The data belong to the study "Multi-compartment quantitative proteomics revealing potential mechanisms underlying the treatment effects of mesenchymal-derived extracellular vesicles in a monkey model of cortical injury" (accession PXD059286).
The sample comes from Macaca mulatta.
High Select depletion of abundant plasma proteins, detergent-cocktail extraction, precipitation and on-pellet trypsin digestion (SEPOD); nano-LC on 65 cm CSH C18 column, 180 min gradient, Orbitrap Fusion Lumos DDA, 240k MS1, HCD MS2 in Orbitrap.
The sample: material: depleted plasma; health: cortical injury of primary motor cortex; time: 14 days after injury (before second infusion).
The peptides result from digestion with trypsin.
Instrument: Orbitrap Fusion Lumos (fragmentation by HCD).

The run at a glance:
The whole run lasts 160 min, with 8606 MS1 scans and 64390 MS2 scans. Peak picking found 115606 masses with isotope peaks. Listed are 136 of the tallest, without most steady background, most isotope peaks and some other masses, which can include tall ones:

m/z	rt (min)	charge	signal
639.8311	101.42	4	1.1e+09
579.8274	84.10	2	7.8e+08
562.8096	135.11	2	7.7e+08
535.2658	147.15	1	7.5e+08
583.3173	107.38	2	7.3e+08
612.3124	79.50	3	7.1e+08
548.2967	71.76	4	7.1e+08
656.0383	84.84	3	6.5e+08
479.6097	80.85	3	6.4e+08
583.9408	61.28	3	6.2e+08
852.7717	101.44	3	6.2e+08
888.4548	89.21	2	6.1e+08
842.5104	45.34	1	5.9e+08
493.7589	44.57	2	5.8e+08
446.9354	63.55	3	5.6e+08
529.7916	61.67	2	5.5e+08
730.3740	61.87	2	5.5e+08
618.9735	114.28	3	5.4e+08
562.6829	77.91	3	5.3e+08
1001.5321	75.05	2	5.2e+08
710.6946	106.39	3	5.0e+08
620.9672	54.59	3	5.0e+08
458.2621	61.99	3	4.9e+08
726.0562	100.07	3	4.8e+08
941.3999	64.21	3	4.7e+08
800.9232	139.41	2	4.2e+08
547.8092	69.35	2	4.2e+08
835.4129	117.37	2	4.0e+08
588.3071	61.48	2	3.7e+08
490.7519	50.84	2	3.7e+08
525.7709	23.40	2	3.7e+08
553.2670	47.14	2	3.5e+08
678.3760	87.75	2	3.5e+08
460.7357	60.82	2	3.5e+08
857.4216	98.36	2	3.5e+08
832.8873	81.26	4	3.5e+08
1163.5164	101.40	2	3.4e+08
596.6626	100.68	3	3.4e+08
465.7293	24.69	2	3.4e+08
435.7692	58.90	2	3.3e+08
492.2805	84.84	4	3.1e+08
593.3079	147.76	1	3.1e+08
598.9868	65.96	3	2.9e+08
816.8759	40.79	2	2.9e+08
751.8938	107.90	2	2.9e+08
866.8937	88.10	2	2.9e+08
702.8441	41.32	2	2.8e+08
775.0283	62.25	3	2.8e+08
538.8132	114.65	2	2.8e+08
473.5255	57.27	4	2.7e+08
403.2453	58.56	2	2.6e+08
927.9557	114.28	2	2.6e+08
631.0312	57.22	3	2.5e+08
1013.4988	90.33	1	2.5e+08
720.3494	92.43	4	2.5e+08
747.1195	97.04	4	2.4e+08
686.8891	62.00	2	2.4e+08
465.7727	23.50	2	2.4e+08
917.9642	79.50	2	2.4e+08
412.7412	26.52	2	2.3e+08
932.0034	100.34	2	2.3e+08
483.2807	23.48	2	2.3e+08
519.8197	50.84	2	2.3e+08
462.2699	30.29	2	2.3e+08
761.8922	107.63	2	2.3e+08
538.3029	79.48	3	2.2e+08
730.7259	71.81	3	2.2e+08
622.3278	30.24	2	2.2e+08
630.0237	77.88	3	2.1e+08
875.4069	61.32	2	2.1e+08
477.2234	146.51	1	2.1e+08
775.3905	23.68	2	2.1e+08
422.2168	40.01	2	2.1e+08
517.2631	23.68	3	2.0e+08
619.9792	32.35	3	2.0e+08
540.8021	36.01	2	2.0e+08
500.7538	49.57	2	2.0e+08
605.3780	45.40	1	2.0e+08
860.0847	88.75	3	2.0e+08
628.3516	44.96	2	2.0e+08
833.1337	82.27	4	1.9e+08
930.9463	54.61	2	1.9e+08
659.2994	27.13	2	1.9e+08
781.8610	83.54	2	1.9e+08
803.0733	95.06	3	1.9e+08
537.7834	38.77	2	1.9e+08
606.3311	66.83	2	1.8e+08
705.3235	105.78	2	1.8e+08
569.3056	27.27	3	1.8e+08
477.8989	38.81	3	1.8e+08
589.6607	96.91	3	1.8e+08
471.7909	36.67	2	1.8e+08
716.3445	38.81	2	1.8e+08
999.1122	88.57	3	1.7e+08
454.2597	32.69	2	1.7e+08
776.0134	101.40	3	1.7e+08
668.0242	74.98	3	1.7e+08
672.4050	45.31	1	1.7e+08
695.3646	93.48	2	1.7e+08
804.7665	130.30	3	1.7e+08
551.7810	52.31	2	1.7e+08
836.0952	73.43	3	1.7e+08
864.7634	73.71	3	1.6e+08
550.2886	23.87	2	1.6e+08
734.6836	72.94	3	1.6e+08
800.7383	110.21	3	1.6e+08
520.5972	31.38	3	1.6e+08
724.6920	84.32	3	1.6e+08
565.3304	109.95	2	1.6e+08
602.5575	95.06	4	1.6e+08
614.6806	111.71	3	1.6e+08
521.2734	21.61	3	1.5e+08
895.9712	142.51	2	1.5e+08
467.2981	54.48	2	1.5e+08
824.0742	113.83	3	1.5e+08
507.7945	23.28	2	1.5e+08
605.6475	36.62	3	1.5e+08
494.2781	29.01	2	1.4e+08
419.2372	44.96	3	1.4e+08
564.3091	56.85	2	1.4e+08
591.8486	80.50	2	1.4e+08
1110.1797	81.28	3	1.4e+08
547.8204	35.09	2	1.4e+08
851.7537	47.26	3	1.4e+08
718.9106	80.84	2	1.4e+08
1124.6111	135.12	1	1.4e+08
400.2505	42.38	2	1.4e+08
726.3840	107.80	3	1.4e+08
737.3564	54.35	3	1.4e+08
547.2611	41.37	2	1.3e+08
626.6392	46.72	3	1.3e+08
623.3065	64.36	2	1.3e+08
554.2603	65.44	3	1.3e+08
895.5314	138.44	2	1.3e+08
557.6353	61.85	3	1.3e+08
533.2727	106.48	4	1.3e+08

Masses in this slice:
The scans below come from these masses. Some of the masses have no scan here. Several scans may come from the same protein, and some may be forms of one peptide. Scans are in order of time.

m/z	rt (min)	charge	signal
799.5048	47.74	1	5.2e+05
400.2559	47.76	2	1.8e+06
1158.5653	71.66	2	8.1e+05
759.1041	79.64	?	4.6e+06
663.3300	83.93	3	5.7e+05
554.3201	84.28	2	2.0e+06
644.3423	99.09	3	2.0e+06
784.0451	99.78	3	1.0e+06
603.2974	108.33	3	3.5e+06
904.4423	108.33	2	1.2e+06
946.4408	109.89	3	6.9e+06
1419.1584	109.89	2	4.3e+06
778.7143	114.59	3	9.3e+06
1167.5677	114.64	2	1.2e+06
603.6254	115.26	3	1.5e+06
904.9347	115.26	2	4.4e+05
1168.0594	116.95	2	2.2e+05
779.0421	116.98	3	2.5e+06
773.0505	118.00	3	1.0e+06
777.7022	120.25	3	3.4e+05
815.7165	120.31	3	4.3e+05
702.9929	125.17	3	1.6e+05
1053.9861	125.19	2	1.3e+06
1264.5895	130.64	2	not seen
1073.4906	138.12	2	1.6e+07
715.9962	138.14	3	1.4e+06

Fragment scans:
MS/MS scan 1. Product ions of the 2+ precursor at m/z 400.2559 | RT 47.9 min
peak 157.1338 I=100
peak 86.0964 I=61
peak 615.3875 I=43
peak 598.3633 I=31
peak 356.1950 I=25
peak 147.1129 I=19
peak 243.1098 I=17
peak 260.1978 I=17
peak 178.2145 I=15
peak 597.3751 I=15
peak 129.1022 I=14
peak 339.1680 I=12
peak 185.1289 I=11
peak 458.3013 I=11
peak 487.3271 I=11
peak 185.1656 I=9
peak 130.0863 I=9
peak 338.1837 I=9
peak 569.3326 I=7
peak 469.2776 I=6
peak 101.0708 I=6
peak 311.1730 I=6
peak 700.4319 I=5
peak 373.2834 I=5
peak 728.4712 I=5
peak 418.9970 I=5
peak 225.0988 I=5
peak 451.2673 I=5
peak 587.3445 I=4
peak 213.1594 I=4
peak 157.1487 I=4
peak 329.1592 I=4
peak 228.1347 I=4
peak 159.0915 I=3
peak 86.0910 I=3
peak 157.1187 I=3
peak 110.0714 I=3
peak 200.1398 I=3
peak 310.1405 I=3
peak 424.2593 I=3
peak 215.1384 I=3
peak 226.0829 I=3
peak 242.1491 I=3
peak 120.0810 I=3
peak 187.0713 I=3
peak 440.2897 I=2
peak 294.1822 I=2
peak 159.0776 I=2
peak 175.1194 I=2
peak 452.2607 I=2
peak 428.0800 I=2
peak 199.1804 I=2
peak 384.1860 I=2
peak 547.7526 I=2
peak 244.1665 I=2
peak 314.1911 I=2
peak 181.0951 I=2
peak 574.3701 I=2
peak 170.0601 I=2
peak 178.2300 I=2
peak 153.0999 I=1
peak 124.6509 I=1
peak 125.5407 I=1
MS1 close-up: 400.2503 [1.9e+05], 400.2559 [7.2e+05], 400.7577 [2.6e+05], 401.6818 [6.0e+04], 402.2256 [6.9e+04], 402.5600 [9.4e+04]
Fragment annotation:
147.1129 → y1 +K
260.1978 → y2 +I
373.2834 → y3 +L
487.3271 → y4 +N
244.1665 → y4++
615.3875 → y5 +Q
728.4712 → y6 +I
185.1289 → b2 +AI
129.1022 → y1-H2O
130.0863 → y1-NH3
598.3633 → y5-NH3
157.1338 → a2
200.1398 → int(NL-CO)
228.1347 → int(NL)
242.1491 → int(IQ)
243.1098 → int(QN)
356.1950 → int(IQN)
469.2776 → int(IQNL)
86.0964 → imm L/I
101.0708 → imm Q
Proposed peptide: AIQNLIK (fairly high, 95%)
From: Mannose-binding protein C (MBL2, A0A1D5R122)

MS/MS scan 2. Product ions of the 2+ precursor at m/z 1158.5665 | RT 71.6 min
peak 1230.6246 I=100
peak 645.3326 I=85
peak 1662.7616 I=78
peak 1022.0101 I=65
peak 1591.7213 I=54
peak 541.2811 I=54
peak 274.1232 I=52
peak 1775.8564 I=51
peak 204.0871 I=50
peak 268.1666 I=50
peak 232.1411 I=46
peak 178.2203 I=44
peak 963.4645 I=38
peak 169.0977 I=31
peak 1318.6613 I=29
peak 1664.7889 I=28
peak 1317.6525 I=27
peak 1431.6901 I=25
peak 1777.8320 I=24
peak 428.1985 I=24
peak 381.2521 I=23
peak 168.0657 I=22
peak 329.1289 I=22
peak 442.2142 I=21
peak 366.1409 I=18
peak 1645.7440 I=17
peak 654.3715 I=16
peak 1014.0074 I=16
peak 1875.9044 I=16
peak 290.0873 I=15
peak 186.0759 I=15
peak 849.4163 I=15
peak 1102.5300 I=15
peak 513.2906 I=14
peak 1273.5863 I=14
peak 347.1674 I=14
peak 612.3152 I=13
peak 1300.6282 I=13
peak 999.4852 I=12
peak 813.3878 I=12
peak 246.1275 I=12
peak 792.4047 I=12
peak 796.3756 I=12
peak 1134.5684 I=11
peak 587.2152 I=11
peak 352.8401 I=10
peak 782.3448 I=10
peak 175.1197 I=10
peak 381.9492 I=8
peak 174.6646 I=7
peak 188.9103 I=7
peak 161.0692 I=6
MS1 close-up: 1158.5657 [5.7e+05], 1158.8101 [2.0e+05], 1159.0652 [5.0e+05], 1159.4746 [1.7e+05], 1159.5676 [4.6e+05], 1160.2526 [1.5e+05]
Fragment annotation:
175.1197 → y1 +R
232.1411 → y2 +G
347.1674 → y3 +D
645.3326 → y6 +P[Oxidation]GK
792.4047 → y7 +F
849.4163 → y8 +G
963.4645 → y9 +N
1230.6246 → y12 +PGI
1317.6525 → y13 +S
1431.6901 → y14 +N
1591.7213 → y15 +C[Carbamidomethyl]
796.3756 → y15++
1662.7616 → y16 +A
1775.8564 → y17 +I
1022.0101 → y20++ +PAV
274.1232 → b2 +IC[Carbamidomethyl]
442.2142 → b4 +PA
541.2811 → b5 +V
654.3715 → b6 +I
999.4852 → b9 +AC[Carbamidomethyl]N
1300.6282 → y13-NH3
1645.7440 → y16-NH3
246.1275 → a2
169.0977 → int(PA)
268.1666 → int(PAV)
329.1289 → int(C[Carbamidomethyl]PA)
381.2521 → int(PAVI)
428.1985 → int(C[Carbamidomethyl]PAV)
612.3152 → int(PAVIAC[Carbamidomethyl])
1318.6613 → y13 M+1
Proposed peptide: IC[Carbamidomethyl]PAVIAC[Carbamidomethyl]NSPGINGFP[Oxidation]GKDGR (medium, 70%); something else (very low, 30%)
From: Mannose-binding protein C (MBL2, A0A1D5R122), if the peptide is right

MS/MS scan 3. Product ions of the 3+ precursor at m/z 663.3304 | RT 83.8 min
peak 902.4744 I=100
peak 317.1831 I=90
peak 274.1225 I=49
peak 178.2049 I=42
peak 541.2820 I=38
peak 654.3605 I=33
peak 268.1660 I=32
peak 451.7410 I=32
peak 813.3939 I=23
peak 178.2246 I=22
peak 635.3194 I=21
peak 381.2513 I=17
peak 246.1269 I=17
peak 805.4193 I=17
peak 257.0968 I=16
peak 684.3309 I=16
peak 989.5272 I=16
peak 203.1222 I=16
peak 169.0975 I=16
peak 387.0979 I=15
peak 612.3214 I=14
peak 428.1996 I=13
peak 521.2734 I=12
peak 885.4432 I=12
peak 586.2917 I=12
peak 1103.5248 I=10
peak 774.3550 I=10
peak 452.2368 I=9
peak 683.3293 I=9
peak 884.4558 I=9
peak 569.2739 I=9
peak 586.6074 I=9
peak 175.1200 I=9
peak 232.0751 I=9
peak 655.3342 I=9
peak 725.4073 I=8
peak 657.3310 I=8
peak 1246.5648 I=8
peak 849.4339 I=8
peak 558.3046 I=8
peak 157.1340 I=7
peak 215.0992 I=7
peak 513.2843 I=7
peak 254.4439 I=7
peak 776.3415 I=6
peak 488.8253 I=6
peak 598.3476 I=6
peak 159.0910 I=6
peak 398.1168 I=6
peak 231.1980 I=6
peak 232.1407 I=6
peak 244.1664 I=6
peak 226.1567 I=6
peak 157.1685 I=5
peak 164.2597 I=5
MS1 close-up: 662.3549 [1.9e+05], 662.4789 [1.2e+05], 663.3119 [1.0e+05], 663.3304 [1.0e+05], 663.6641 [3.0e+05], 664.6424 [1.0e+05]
Fragment annotation:
317.1831 → y3 +P[Oxidation]GK
521.2734 → y5 +GF
635.3194 → y6 +N
805.4193 → y8 +GI
902.4744 → y9 +P
451.7410 → y9++
274.1225 → b2 +IC[Carbamidomethyl]
541.2820 → b5 +PAV
654.3605 → b6 +I
725.4073 → b7 +A
885.4432 → b8 +C[Carbamidomethyl]
1246.5648 → y12-NH3
246.1269 → a2
513.2843 → a5
657.3310 → precursor-H2O+++
169.0975 → int(PA)
232.0751 → int(AC[Carbamidomethyl])
268.1660 → int(PAV)
381.2513 → int(PAVI)
428.1996 → int(C[Carbamidomethyl]PAV)
612.3214 → int(PAVIAC[Carbamidomethyl])
Proposed peptide: IC[Carbamidomethyl]PAVIAC[Carbamidomethyl]NSPGINGFP[Oxidation]GK (medium, 75%); something else (very low, 25%)
From: Mannose-binding protein C (MBL2, A0A1D5R122), if the peptide is right

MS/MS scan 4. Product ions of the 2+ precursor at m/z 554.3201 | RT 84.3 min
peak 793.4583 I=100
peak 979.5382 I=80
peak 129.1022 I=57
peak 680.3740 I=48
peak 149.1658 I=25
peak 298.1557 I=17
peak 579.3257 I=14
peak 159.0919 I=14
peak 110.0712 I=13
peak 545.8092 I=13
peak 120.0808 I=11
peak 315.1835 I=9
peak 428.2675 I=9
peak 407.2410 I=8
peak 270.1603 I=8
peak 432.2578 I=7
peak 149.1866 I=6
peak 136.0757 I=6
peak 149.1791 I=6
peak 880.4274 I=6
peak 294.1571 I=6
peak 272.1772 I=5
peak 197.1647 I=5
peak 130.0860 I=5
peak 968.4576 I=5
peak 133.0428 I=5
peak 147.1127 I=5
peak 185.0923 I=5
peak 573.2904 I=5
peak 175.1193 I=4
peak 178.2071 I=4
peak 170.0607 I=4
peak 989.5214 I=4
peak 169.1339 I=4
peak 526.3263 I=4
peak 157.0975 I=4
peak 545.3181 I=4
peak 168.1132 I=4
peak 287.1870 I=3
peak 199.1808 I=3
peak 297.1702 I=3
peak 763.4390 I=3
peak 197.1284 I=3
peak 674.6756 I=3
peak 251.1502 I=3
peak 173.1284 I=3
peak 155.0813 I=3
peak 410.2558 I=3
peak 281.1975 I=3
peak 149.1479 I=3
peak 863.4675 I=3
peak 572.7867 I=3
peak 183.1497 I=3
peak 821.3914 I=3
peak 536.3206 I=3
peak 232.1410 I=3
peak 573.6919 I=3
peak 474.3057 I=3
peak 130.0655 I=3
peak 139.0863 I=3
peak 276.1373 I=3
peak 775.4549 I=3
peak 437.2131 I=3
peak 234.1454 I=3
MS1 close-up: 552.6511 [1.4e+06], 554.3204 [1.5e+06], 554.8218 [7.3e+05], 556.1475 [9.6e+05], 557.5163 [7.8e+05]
Fragment annotation:
175.1193 → y1 +R
232.1410 → y2 +G
432.2578 → y4 +SL
579.3257 → y5 +F
680.3740 → y6 +T
793.4583 → y7 +L
979.5382 → y8 +W
315.1835 → b2 +KW
428.2675 → b3 +L
775.4549 → y7-H2O
297.1702 → b2-H2O
298.1557 → b2-NH3
410.2558 → b3-H2O
287.1870 → a2
545.3181 → precursor-H2O++
545.8092 → precursor-NH3++
120.0808 → imm F
159.0919 → imm W
Proposed peptide: KWLTFSLGR (high, 99%)
From: Mannose-binding protein C (MBL2, A0A1D5R122)

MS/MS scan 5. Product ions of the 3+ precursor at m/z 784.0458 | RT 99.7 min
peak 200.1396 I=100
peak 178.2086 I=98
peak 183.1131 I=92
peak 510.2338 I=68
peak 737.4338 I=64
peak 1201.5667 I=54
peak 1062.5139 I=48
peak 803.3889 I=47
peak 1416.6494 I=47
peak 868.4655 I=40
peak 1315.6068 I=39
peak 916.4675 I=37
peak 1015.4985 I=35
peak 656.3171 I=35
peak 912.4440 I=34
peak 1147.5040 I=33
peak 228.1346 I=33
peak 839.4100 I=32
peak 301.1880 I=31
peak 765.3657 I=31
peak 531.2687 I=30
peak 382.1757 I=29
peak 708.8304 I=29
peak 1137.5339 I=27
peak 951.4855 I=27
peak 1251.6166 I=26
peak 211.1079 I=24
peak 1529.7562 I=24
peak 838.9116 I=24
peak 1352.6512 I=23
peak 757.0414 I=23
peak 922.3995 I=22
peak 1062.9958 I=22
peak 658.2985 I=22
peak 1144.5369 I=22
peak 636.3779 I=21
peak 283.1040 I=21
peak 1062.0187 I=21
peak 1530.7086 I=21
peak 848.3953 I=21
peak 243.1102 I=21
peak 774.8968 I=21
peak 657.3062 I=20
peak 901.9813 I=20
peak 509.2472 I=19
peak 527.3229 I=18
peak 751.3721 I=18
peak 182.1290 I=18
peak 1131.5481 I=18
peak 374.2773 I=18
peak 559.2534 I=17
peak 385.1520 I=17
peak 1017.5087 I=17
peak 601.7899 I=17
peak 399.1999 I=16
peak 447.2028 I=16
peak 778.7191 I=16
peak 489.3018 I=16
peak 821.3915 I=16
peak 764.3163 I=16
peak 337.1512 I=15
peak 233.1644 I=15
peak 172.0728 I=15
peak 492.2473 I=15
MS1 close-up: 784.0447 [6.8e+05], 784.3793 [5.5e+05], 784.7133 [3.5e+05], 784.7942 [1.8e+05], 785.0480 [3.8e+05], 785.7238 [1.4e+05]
Fragment annotation:
374.2773 → y3 +KVK
489.3018 → y4 +D
636.3779 → y5 +F
737.4338 → y6 +T
868.4655 → y7 +M
1015.4985 → y8 +M[Oxidation]
1144.5369 → y9 +E
1201.5667 → y10 +G
1315.6068 → y11 +N
658.2985 → y11++
1416.6494 → y12 +T
708.8304 → y12++
1529.7562 → y13 +L
765.3657 → y13++
838.9116 → y14++ +F
912.4440 → y15++ +F
1062.0187 → y18++ +GNQ
228.1346 → b2 +QV
399.1999 → b4 +GN
821.3915 → b7 +QFF
1352.6512 → y12-CH4SO
211.1079 → b2-NH3
382.1757 → b4-NH3
509.2472 → b5-H2O
510.2338 → b5-NH3
656.3171 → b6-H2O
657.3062 → b6-NH3
803.3889 → b7-H2O
916.4675 → b8-H2O
1017.5087 → b9-H2O
1131.5481 → b10-H2O
200.1396 → a2
172.0728 → int(GN)
243.1102 → int(NQ)
447.2028 → int(GNQF)
492.2473 → int(TFDK)
839.4100 → y14++ M+1
1062.5139 → y18++ M+1
Proposed peptide: QVGNQFFLTNGEM[Oxidation]MTFDKVK (fairly high, 90%); QVGNQFFLTNGEMM[Oxidation]TFDKVK (very low, 5%)
From: a variant or close relative of Mannose-binding protein C (MBL2, A0A1D5R122)

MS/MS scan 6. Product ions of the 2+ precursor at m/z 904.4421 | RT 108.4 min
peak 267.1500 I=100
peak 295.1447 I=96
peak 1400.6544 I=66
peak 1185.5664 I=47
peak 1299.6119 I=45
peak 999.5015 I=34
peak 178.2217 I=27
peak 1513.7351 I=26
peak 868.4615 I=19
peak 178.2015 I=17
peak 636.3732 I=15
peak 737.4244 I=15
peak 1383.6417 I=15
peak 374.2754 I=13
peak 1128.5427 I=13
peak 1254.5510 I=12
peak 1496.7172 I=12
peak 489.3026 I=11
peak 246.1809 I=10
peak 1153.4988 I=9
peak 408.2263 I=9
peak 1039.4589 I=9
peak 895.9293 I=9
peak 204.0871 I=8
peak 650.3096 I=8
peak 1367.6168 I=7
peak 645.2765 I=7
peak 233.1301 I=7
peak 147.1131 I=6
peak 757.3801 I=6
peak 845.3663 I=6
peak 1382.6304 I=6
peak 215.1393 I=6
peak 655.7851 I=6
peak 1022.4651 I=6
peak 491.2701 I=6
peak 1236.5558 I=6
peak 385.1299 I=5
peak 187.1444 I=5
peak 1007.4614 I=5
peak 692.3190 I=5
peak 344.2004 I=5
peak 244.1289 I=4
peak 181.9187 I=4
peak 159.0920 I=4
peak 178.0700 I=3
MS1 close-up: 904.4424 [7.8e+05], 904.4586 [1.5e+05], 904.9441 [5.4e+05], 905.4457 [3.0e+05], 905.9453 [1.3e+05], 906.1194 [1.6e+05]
Against scan 5, this peptide measures about 542.25 Da lighter. Shared peaks include that scan's y3, y4, y5, y6 and y7.
Fragment annotation:
147.1131 → y1 +K
246.1809 → y2 +V
374.2754 → y3 +K
489.3026 → y4 +D
636.3732 → y5 +F
737.4244 → y6 +T
868.4615 → y7 +M
999.5015 → y8 +M
1128.5427 → y9 +E
1185.5664 → y10 +G
1299.6119 → y11 +N
650.3096 → y11++
1400.6544 → y12 +T
1513.7351 → y13 +L
757.3801 → y13++
295.1447 → b2 +FF
408.2263 → b3 +L
1382.6304 → y12-H2O
1383.6417 → y12-NH3
692.3190 → y12-NH3++
1496.7172 → y13-NH3
491.2701 → b4-H2O
267.1500 → a2
895.9293 → precursor-NH3++
187.1444 → int(LT-CO)
215.1393 → int(LT)
244.1289 → int(DK)
Proposed peptide: FFLTNGEMMTFDKVK (high, 99%)
From: Mannose-binding protein C (MBL2, A0A1D5R122)

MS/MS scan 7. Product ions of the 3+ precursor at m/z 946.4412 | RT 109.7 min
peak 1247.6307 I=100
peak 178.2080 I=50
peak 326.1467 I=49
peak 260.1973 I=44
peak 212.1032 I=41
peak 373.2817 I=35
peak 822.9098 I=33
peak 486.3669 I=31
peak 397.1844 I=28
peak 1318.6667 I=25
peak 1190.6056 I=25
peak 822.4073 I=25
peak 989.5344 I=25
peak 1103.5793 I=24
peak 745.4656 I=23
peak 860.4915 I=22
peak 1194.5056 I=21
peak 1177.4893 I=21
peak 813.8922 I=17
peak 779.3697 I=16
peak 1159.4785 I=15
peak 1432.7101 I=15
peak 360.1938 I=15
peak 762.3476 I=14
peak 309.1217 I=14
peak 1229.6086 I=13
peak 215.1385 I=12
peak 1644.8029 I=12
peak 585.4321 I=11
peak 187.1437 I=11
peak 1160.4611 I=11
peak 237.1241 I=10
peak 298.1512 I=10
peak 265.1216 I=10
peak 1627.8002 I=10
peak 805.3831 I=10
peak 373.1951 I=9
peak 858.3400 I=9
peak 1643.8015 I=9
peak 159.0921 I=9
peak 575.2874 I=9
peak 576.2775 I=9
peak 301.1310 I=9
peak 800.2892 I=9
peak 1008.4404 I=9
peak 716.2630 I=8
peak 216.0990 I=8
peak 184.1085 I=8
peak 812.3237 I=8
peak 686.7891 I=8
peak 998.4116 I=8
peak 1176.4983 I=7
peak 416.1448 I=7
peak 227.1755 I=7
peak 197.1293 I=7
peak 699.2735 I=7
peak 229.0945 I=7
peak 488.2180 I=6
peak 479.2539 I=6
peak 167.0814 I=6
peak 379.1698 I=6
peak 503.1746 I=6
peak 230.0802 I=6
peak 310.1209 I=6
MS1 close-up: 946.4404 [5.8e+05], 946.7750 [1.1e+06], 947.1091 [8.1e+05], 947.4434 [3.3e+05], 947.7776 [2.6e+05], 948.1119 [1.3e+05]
Fragment annotation:
260.1973 → y2 +LK
373.2817 → y3 +L
187.1437 → y3++
486.3669 → y4 +L
585.4321 → y5 +V
745.4656 → y6 +C[Carbamidomethyl]
860.4915 → y7 +D
989.5344 → y8 +E
1103.5793 → y9 +N
1190.6056 → y10 +S
1247.6307 → y11 +G
1318.6667 → y12 +A
1432.7101 → y13 +N
1643.8015 → y15 +PN
822.4073 → y15++
215.1385 → b2 +LT
479.2539 → b4 +YT
779.3697 → b6 +NW
1008.4404 → b8 +ND
1194.5056 → b10 +GE
1229.6086 → y11-H2O
813.8922 → y15-NH3++
197.1293 → b2-H2O
360.1938 → b3-H2O
575.2874 → b5-H2O
762.3476 → b6-NH3
1176.4983 → b10-H2O
1177.4893 → b10-NH3
184.1085 → int(PN-CO)
212.1032 → int(PN)
216.0990 → int(TN)
227.1755 → int(LL)
229.0945 → int(NN)
301.1310 → int(NW)
326.1467 → int(PNN)
397.1844 → int(PNNA)
416.1448 → int(NDGE)
488.2180 → int(DC[Carbamidomethyl]VL)
159.0921 → imm W
822.9098 → y15++ M+1
1644.8029 → y15 M+1
Proposed peptide: LTYTNWNDGEPNNAGSNEDC[Carbamidomethyl]VLLLK (high, 99%)
From: Mannose-binding protein C (MBL2, A0A1D5R122)

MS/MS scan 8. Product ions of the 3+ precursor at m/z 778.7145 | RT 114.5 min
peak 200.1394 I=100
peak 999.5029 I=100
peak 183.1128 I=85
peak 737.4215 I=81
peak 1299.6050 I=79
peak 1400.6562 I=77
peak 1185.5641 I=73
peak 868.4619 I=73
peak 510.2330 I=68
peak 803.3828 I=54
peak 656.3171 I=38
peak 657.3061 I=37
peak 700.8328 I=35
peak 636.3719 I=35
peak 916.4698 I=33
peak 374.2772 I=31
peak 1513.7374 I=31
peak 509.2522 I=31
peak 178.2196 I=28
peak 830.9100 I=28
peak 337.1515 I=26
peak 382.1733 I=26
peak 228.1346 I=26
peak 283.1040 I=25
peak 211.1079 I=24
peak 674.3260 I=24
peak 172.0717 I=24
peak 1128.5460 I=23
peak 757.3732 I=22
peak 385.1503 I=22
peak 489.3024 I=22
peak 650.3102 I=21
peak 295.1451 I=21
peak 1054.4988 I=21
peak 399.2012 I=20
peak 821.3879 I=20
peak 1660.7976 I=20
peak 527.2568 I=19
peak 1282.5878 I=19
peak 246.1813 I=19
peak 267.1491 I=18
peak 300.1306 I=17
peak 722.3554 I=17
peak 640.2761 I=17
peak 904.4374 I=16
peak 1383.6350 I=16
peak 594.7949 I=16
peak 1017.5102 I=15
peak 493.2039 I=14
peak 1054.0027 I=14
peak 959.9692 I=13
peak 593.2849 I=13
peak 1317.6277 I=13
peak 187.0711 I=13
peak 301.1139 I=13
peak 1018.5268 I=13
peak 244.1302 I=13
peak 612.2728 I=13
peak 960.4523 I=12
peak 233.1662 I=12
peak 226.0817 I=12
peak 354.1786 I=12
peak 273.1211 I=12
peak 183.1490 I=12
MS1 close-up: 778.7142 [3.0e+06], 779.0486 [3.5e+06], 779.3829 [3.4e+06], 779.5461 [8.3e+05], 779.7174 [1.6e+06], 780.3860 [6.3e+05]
Against scan 5, this peptide measures about 15.99 Da lighter. Recurring here: scan 5's b2, b4, b7, y3, y4, y5, y6 and y7. Shifted by that mass, divided by the ion's charge: scan 5's y8 to 999.5029, y9 to 1128.5460, y10 to 1185.5641, y11 to 1299.6050, y11++ to 650.3102.
Fragment annotation:
246.1813 → y2 +VK
374.2772 → y3 +K
489.3024 → y4 +D
636.3719 → y5 +F
737.4215 → y6 +T
868.4619 → y7 +M
999.5029 → y8 +M
1128.5460 → y9 +E
1185.5641 → y10 +G
593.2849 → y10++
1299.6050 → y11 +N
650.3102 → y11++
1400.6562 → y12 +T
700.8328 → y12++
1513.7374 → y13 +L
757.3732 → y13++
1660.7976 → y14 +F
830.9100 → y14++
904.4374 → y15++ +F
1054.0027 → y18++ +GNQ
228.1346 → b2 +QV
399.2012 → b4 +GN
527.2568 → b5 +Q
674.3260 → b6 +F
821.3879 → b7 +F
1282.5878 → y11-NH3
1383.6350 → y12-NH3
959.9692 → y16-NH3++
211.1079 → b2-NH3
267.1491 → b3-H2O
382.1733 → b4-NH3
509.2522 → b5-H2O
510.2330 → b5-NH3
656.3171 → b6-H2O
657.3061 → b6-NH3
803.3828 → b7-H2O
916.4698 → b8-H2O
1017.5102 → b9-H2O
1317.6277 → b12-H2O
200.1394 → a2
172.0717 → int(GN)
187.0711 → int(GE)
244.1302 → int(DK)
273.1211 → int(TNG)
283.1040 → int(NGE-H2O)
295.1451 → int(FF)
300.1306 → int(GNQ)
301.1139 → int(NGE)
1054.4988 → y18++ M+1
Proposed peptide: QVGNQFFLTNGEMMTFDKVK (high, 99%)
From: a variant or close relative of Mannose-binding protein C (MBL2, A0A1D5R122)

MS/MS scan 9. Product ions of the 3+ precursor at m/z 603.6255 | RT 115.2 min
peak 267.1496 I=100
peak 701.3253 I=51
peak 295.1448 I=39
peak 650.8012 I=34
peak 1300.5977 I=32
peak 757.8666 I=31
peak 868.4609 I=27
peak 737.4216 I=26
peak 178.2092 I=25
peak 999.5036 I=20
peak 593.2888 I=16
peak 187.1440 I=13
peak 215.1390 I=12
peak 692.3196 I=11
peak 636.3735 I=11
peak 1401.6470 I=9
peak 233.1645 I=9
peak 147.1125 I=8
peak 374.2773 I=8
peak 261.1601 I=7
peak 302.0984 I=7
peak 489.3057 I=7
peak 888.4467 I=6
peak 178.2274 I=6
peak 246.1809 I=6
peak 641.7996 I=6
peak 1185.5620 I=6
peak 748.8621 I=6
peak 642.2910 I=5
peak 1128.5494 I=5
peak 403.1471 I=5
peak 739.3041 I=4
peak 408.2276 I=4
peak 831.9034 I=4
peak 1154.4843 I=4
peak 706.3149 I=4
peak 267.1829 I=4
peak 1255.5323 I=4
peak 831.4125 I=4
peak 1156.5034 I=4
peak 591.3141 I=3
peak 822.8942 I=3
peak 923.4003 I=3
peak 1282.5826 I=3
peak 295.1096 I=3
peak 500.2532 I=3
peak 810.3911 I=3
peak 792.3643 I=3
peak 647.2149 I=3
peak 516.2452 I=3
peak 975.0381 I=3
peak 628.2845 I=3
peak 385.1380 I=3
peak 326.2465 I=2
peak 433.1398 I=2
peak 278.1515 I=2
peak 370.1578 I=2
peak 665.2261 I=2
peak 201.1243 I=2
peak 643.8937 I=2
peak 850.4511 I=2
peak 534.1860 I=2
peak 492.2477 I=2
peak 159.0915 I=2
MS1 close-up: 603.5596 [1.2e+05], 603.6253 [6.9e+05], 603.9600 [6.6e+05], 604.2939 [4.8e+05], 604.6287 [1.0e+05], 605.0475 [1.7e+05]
Against scan 6, this peptide measures about 0.99 Da heavier. Recurring here: that scan's y3, y4, y5, y6, y7, y8, y9 and y10. Moved by the same mass, divided by the ion's charge: scan 6's y11 to 1300.5977, y11++ to 650.8012, y12 to 1401.6470, y13++ to 757.8666.
Fragment annotation:
147.1125 → y1 +K
246.1809 → y2 +V
374.2773 → y3 +K
489.3057 → y4 +D
636.3735 → y5 +F
737.4216 → y6 +T
868.4609 → y7 +M
999.5036 → y8 +M
500.2532 → y8++
1128.5494 → y9 +E
1185.5620 → y10 +G
593.2888 → y10++
1300.5977 → y11 +N[Deamidated]
650.8012 → y11++
1401.6470 → y12 +T
701.3253 → y12++
757.8666 → y13++ +L
831.4125 → y14++ +F
295.1448 → b2 +FF
408.2276 → b3 +L
850.4511 → y7-H2O
1282.5826 → y11-H2O
641.7996 → y11-H2O++
642.2910 → y11-NH3++
692.3196 → y12-H2O++
748.8621 → y13-H2O++
822.8942 → y14-NH3++
792.3643 → b7-H2O
923.4003 → b8-H2O
267.1496 → a2
187.1440 → int(LT-CO)
215.1390 → int(LT)
233.1645 → int(FL-CO)
261.1601 → int(FL)
302.0984 → int(N[Deamidated]GE)
403.1471 → int(TN[Deamidated]GE)
433.1398 → int(N[Deamidated]GEM)
492.2477 → int(TFDK)
Proposed peptide: FFLTN[Deamidated]GEMMTFDKVK (high, 99%)
From: Mannose-binding protein C (MBL2, A0A1D5R122)

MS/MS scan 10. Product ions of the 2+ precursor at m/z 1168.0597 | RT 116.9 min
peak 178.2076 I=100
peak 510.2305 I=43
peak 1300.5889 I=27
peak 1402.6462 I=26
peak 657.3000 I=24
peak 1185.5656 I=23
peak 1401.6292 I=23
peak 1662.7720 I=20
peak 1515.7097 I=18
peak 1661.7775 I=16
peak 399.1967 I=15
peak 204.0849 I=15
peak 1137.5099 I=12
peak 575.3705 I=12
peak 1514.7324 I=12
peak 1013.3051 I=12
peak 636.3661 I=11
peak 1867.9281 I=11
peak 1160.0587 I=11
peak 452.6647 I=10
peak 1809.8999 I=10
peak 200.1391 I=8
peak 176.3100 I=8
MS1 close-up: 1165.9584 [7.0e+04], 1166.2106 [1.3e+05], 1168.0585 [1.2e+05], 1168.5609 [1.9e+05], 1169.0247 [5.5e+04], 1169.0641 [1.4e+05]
Relative to scan 8, this peptide measures about 0.98 Da heavier. Shared peaks include that scan's b4, y5 and y10. Shifted by that mass: scan 8's y11 to 1300.5889, y12 to 1401.6292, y13 to 1514.7324, y14 to 1661.7775.
Fragment annotation:
636.3661 → y5
1185.5656 → y10
1300.5889 → y11 +N[Deamidated]
1401.6292 → y12 +T
1514.7324 → y13 +L
1661.7775 → y14 +F
399.1967 → b4
510.2305 → b5-NH3
657.3000 → b6-NH3
200.1391 → a2
1662.7720 → y14 M+1
Proposed peptide: QVGNQFFLTN[Deamidated]GEMMTFDKVK (fairly high, 90%)
From: a variant or close relative of Mannose-binding protein C (MBL2, A0A1D5R122)

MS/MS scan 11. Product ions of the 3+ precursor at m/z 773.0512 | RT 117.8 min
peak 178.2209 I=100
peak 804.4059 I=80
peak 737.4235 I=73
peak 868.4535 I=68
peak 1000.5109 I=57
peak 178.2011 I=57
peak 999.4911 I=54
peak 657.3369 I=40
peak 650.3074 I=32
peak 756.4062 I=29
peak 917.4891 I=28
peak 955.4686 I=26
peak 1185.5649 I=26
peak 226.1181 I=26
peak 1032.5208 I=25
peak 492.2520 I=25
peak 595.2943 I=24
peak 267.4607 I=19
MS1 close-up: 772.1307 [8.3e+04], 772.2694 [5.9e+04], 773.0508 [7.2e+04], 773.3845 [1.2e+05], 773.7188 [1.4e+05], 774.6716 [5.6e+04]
Against scan 6, this peptide measures about 509.26 Da heavier. Recurring here: scan 6's y6, y7, y8, y10 and y11++. Shifted by that mass: scan 6's b2 to 804.4059 (b7 here), b3 to 917.4891 (b8 here).
Fragment annotation:
737.4235 → y6
868.4535 → y7 +M
999.4911 → y8 +M
1185.5649 → y10 +GE
650.3074 → y11++ +N
657.3369 → b6
804.4059 → b7 +F
917.4891 → b8 +L
492.2520 → b5-H2O
Proposed peptide: [Gln->pyro-Glu]-QVGNKFFLTNGEMMTFDKVK (fairly high, 90%)
From: Mannose-binding protein C (MBL2, A0A1D5R122)

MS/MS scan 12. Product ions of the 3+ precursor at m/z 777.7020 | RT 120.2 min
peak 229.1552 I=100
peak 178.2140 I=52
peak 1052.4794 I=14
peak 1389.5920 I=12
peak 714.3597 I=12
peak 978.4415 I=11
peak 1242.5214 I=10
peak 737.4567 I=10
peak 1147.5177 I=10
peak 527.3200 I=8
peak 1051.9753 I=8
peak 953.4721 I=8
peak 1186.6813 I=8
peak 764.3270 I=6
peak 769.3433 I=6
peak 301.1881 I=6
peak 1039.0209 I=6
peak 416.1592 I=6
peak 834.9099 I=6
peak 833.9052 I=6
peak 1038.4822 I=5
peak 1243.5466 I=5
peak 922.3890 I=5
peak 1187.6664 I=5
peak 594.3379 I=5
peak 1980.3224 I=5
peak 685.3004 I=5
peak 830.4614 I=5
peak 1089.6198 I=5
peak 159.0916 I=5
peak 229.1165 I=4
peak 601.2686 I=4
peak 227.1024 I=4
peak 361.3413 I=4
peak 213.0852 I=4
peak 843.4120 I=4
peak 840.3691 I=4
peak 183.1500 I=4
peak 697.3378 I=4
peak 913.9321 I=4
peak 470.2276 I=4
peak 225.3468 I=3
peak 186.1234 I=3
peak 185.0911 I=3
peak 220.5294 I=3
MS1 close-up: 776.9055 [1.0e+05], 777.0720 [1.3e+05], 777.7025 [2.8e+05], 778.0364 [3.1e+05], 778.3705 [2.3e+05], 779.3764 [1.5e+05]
Fragment annotation:
229.1552 → y2 +PI
186.1234 → b2 +GK
601.2686 → b5 +WND
714.3597 → b6 +I
685.3004 → b12++
833.9052 → b15++ +LAL
913.9321 → b16++ +C[Carbamidomethyl]
978.4415 → b17++ +E
1051.9753 → b18++ +F
697.3378 → b6-NH3
416.1592 → int(WND)
159.0916 → imm W
1052.4794 → b18++ M+1
Proposed peptide: GKWNDIPC[Carbamidomethyl]SSSHLALC[Carbamidomethyl]EFPI (fairly high, 90%)
From: Mannose-binding protein C (MBL2, A0A1D5R122)

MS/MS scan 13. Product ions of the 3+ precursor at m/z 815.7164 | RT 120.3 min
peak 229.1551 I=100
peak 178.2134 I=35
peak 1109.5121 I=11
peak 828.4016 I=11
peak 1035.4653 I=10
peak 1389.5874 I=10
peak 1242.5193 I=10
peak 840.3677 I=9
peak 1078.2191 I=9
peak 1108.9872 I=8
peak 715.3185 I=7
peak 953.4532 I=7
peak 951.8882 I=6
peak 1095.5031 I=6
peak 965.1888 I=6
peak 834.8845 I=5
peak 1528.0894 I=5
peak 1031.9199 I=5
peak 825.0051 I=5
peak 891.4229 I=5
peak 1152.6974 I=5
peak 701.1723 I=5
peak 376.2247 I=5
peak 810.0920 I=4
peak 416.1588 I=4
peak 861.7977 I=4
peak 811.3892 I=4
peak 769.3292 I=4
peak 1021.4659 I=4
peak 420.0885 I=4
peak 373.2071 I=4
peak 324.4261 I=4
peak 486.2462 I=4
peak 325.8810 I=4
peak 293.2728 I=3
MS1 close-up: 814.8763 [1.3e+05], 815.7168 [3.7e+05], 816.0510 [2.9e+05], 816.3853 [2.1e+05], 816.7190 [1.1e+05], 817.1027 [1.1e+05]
Against scan 12, the neutral mass is about 114.04 Da heavier. Shared peaks include that scan's y2. Moved by the same mass, divided by the ion's charge: scan 12's b5 to 715.3185 (b6 here), b6 to 828.4016 (b7 here), b17++ to 1035.4653 (b18++ here).
Fragment annotation:
229.1551 → y2 +PI
376.2247 → y3 +F
486.2462 → b4
715.3185 → b6 +ND
828.4016 → b7 +I
1035.4653 → b18++
1242.5193 → b11-NH3
416.1588 → int(WND)
Proposed peptide: NGKWNDIPC[Carbamidomethyl]SSSHLALC[Carbamidomethyl]EFPI (fairly high, 90%)
From: Mannose-binding protein C (MBL2, A0A1D5R122)

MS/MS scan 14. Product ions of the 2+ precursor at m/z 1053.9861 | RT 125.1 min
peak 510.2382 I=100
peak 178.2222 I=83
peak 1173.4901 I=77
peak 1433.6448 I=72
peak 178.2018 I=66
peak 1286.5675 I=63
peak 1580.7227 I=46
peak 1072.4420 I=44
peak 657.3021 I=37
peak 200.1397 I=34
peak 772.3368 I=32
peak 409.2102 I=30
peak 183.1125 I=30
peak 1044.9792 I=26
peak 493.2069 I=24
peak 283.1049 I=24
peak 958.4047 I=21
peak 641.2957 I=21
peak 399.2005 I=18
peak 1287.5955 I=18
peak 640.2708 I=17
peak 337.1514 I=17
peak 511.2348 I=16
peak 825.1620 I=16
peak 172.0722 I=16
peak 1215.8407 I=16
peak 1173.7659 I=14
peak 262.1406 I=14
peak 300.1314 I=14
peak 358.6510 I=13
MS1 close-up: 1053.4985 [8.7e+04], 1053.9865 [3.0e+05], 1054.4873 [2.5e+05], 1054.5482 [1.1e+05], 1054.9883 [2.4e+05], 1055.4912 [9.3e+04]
Against scan 8, the neutral mass is about 227.16 Da lighter. Recurring here: scan 8's b4. Shifted by that mass: scan 8's y4 to 262.1406 (y2 here), y5 to 409.2102 (y3 here), y7 to 641.2957 (y5 here), y8 to 772.3368 (y6 here), y10 to 958.4047 (y8 here).
Fragment annotation:
262.1406 → y2 +DK
409.2102 → y3 +F
641.2957 → y5 +MT
772.3368 → y6 +M
958.4047 → y8 +GE
1072.4420 → y9 +N
1173.4901 → y10 +T
1286.5675 → y11 +L
1433.6448 → y12 +F
1580.7227 → y13 +F
399.2005 → b4
510.2382 → b5-NH3
657.3021 → b6-NH3
200.1397 → a2
1044.9792 → precursor-H2O++
172.0722 → int(GN)
300.1314 → int(GNQ)
Proposed peptide: QVGNQFFLTNGEMMTFDK (high, 99%)
From: a variant or close relative of Mannose-binding protein C (MBL2, A0A1D5R122)

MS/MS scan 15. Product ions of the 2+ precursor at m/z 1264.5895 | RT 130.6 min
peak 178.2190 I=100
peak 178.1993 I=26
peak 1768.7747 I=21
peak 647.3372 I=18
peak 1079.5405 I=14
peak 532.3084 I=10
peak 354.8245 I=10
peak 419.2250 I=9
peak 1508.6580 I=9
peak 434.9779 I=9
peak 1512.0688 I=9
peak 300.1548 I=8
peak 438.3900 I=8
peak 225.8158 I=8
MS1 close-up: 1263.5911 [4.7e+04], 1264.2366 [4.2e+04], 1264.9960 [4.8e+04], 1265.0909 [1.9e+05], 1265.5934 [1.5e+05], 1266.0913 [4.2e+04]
Fragment annotation:
419.2250 → y4
532.3084 → y5 +L
647.3372 → y6 +D
1079.5405 → y10
1768.7747 → y16
Proposed peptide: EEAFLGITDENTEGEFVDLTGNK (low, 60%); something else (low, 40%)
From: Mannose-binding protein C (MBL2, A0A1D5R122), if the peptide is right

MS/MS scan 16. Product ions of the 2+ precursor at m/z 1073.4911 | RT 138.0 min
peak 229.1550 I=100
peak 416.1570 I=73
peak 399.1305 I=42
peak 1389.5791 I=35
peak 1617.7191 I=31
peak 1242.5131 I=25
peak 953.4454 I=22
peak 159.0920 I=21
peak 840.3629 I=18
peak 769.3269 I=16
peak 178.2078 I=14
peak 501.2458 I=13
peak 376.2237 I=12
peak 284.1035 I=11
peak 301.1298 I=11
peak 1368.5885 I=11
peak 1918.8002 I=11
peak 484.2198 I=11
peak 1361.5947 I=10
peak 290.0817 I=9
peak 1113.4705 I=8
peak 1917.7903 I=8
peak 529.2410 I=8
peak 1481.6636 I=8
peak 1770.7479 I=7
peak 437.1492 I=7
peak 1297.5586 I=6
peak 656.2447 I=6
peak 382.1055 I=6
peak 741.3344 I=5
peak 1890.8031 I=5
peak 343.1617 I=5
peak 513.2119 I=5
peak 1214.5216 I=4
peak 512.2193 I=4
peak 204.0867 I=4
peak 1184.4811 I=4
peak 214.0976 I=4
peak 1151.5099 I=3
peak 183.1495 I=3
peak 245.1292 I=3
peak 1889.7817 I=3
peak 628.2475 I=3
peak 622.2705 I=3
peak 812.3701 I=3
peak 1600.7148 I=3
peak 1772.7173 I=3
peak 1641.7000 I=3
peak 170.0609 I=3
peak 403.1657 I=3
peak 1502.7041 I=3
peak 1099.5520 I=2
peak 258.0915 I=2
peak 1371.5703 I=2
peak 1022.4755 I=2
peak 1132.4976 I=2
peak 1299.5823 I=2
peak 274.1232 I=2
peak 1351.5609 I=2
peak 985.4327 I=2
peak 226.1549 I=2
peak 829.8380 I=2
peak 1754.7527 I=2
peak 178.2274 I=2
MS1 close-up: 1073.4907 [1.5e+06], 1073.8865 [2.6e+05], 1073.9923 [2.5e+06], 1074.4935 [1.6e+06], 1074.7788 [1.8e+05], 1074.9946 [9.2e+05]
Against scan 12, this peptide measures about 185.12 Da lighter. Shared peaks include scan 12's y2. Moved by the same mass, divided by the ion's charge: that scan's b5 to 416.1570 (b3 here), b6 to 529.2410 (b4 here), b15++ to 741.3344 (b13++ here).
Fragment annotation:
229.1550 → y2 +PI
376.2237 → y3 +F
1099.5520 → y9
1617.7191 → y14
301.1298 → b2 +WN
416.1570 → b3 +D
529.2410 → b4 +I
1184.4811 → b10
1297.5586 → b11 +L
1368.5885 → b12 +A
1481.6636 → b13 +L
741.3344 → b13++
1641.7000 → b14 +C[Carbamidomethyl]
1770.7479 → b15 +E
1917.7903 → b16 +F
1502.7041 → y13-H2O
284.1035 → b2-NH3
399.1305 → b3-NH3
512.2193 → b4-NH3
1351.5609 → b12-NH3
812.3701 → b14-H2O++
501.2458 → a4
245.1292 → int(FP)
258.0915 → int(PC[Carbamidomethyl])
290.0817 → int(C[Carbamidomethyl]E)
343.1617 → int(NDI)
403.1657 → int(LC[Carbamidomethyl]E)
437.1492 → int(C[Carbamidomethyl]EF)
656.2447 → int(PC[Carbamidomethyl]SSSH)
159.0920 → imm W
1918.8002 → b16 M+1
Proposed peptide: WNDIPC[Carbamidomethyl]SSSHLALC[Carbamidomethyl]EFPI (high, 99%)
From: Mannose-binding protein C (MBL2, A0A1D5R122)

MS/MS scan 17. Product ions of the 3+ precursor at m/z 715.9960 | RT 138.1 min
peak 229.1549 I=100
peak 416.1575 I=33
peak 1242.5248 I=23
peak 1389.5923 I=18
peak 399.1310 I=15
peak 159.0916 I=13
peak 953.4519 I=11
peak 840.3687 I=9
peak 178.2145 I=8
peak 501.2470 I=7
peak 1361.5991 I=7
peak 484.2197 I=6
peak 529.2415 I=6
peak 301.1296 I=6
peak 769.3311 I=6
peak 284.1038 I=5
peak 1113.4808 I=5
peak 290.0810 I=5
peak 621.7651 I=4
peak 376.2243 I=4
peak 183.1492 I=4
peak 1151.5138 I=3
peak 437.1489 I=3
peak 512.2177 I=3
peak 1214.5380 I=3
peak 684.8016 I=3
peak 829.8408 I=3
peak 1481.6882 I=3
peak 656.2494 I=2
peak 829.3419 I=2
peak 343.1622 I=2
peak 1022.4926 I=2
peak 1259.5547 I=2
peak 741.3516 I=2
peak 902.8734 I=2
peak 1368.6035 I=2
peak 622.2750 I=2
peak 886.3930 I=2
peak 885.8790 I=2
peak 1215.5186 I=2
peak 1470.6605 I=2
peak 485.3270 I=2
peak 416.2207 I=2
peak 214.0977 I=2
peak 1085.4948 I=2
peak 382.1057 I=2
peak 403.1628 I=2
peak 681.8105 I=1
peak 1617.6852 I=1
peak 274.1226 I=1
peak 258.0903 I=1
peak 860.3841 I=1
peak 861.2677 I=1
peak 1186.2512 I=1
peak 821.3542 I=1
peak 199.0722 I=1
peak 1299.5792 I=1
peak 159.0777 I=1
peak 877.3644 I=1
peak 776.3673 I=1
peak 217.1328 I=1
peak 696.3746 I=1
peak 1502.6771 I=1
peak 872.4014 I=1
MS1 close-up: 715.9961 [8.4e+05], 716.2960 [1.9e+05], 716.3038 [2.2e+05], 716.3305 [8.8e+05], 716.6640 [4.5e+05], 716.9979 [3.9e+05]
Same neutral mass as scan 16, in a different charge state and at about the same time. Recurring here: that scan's b2, b3, b4, b12, b13, b13++, y2 and y3.
Fragment annotation:
229.1549 → y2 +PI
376.2243 → y3 +F
301.1296 → b2 +WN
416.1575 → b3 +D
529.2415 → b4 +I
1368.6035 → b12
684.8016 → b12++
1481.6882 → b13 +L
741.3516 → b13++
821.3542 → b14++ +C[Carbamidomethyl]
885.8790 → b15++ +E
1502.6771 → y13-H2O
284.1038 → b2-NH3
399.1310 → b3-NH3
512.2177 → b4-NH3
877.3644 → b15-NH3++
501.2470 → a4
258.0903 → int(PC[Carbamidomethyl])
274.1226 → int(LC[Carbamidomethyl])
290.0810 → int(C[Carbamidomethyl]E)
343.1622 → int(NDI)
403.1628 → int(LC[Carbamidomethyl]E)
437.1489 → int(C[Carbamidomethyl]EF)
656.2494 → int(PC[Carbamidomethyl]SSSH)
159.0916 → imm W
Proposed peptide: WNDIPC[Carbamidomethyl]SSSHLALC[Carbamidomethyl]EFPI (fairly high, 90%)
From: Mannose-binding protein C (MBL2, A0A1D5R122)

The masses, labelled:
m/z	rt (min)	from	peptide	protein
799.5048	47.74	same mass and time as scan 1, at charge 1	AIQNLIK	MBL2
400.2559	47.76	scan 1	AIQNLIK	MBL2
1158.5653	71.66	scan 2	IC[Carbamidomethyl]PAVIAC[Carbamidomethyl]NSPGINGFP[Oxidation]GKDGR (uncertain)	MBL2, if the peptide is right
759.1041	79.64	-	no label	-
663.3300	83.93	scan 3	IC[Carbamidomethyl]PAVIAC[Carbamidomethyl]NSPGINGFP[Oxidation]GK (uncertain)	MBL2, if the peptide is right
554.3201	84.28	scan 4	KWLTFSLGR	MBL2
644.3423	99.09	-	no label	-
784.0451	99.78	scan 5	QVGNQFFLTNGEM[Oxidation]MTFDKVK (site uncertain)	a variant or close relative of MBL2
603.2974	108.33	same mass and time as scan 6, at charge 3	FFLTNGEMMTFDKVK	MBL2
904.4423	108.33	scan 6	FFLTNGEMMTFDKVK	MBL2
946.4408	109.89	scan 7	LTYTNWNDGEPNNAGSNEDC[Carbamidomethyl]VLLLK	MBL2
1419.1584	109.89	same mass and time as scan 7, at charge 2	LTYTNWNDGEPNNAGSNEDC[Carbamidomethyl]VLLLK	MBL2
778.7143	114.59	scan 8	QVGNQFFLTNGEMMTFDKVK	a variant or close relative of MBL2
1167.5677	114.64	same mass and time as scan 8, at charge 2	QVGNQFFLTNGEMMTFDKVK	a variant or close relative of MBL2
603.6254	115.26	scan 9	FFLTN[Deamidated]GEMMTFDKVK	MBL2
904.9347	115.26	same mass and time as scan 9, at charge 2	FFLTN[Deamidated]GEMMTFDKVK	MBL2
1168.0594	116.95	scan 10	QVGNQFFLTN[Deamidated]GEMMTFDKVK	a variant or close relative of MBL2
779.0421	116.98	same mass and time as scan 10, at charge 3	QVGNQFFLTN[Deamidated]GEMMTFDKVK	a variant or close relative of MBL2
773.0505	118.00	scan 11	[Gln->pyro-Glu]-QVGNKFFLTNGEMMTFDKVK	MBL2
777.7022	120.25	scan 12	GKWNDIPC[Carbamidomethyl]SSSHLALC[Carbamidomethyl]EFPI	MBL2
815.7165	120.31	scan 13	NGKWNDIPC[Carbamidomethyl]SSSHLALC[Carbamidomethyl]EFPI	MBL2
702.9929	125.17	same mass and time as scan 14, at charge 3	QVGNQFFLTNGEMMTFDK	a variant or close relative of MBL2
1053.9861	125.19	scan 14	QVGNQFFLTNGEMMTFDK	a variant or close relative of MBL2
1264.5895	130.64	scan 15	EEAFLGITDENTEGEFVDLTGNK (uncertain)	MBL2, if the peptide is right
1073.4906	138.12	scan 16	WNDIPC[Carbamidomethyl]SSSHLALC[Carbamidomethyl]EFPI	MBL2
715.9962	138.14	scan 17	WNDIPC[Carbamidomethyl]SSSHLALC[Carbamidomethyl]EFPI	MBL2

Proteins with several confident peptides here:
- Scans 1, 4, 5, 6, 7, 8, 9, 10, 11, 12, 13, 14, 16 and 17: 10 peptides of Mannose-binding protein C (MBL2, A0A1D5R122) or of its close relatives. Scans 2, 3 and 15 may belong here too.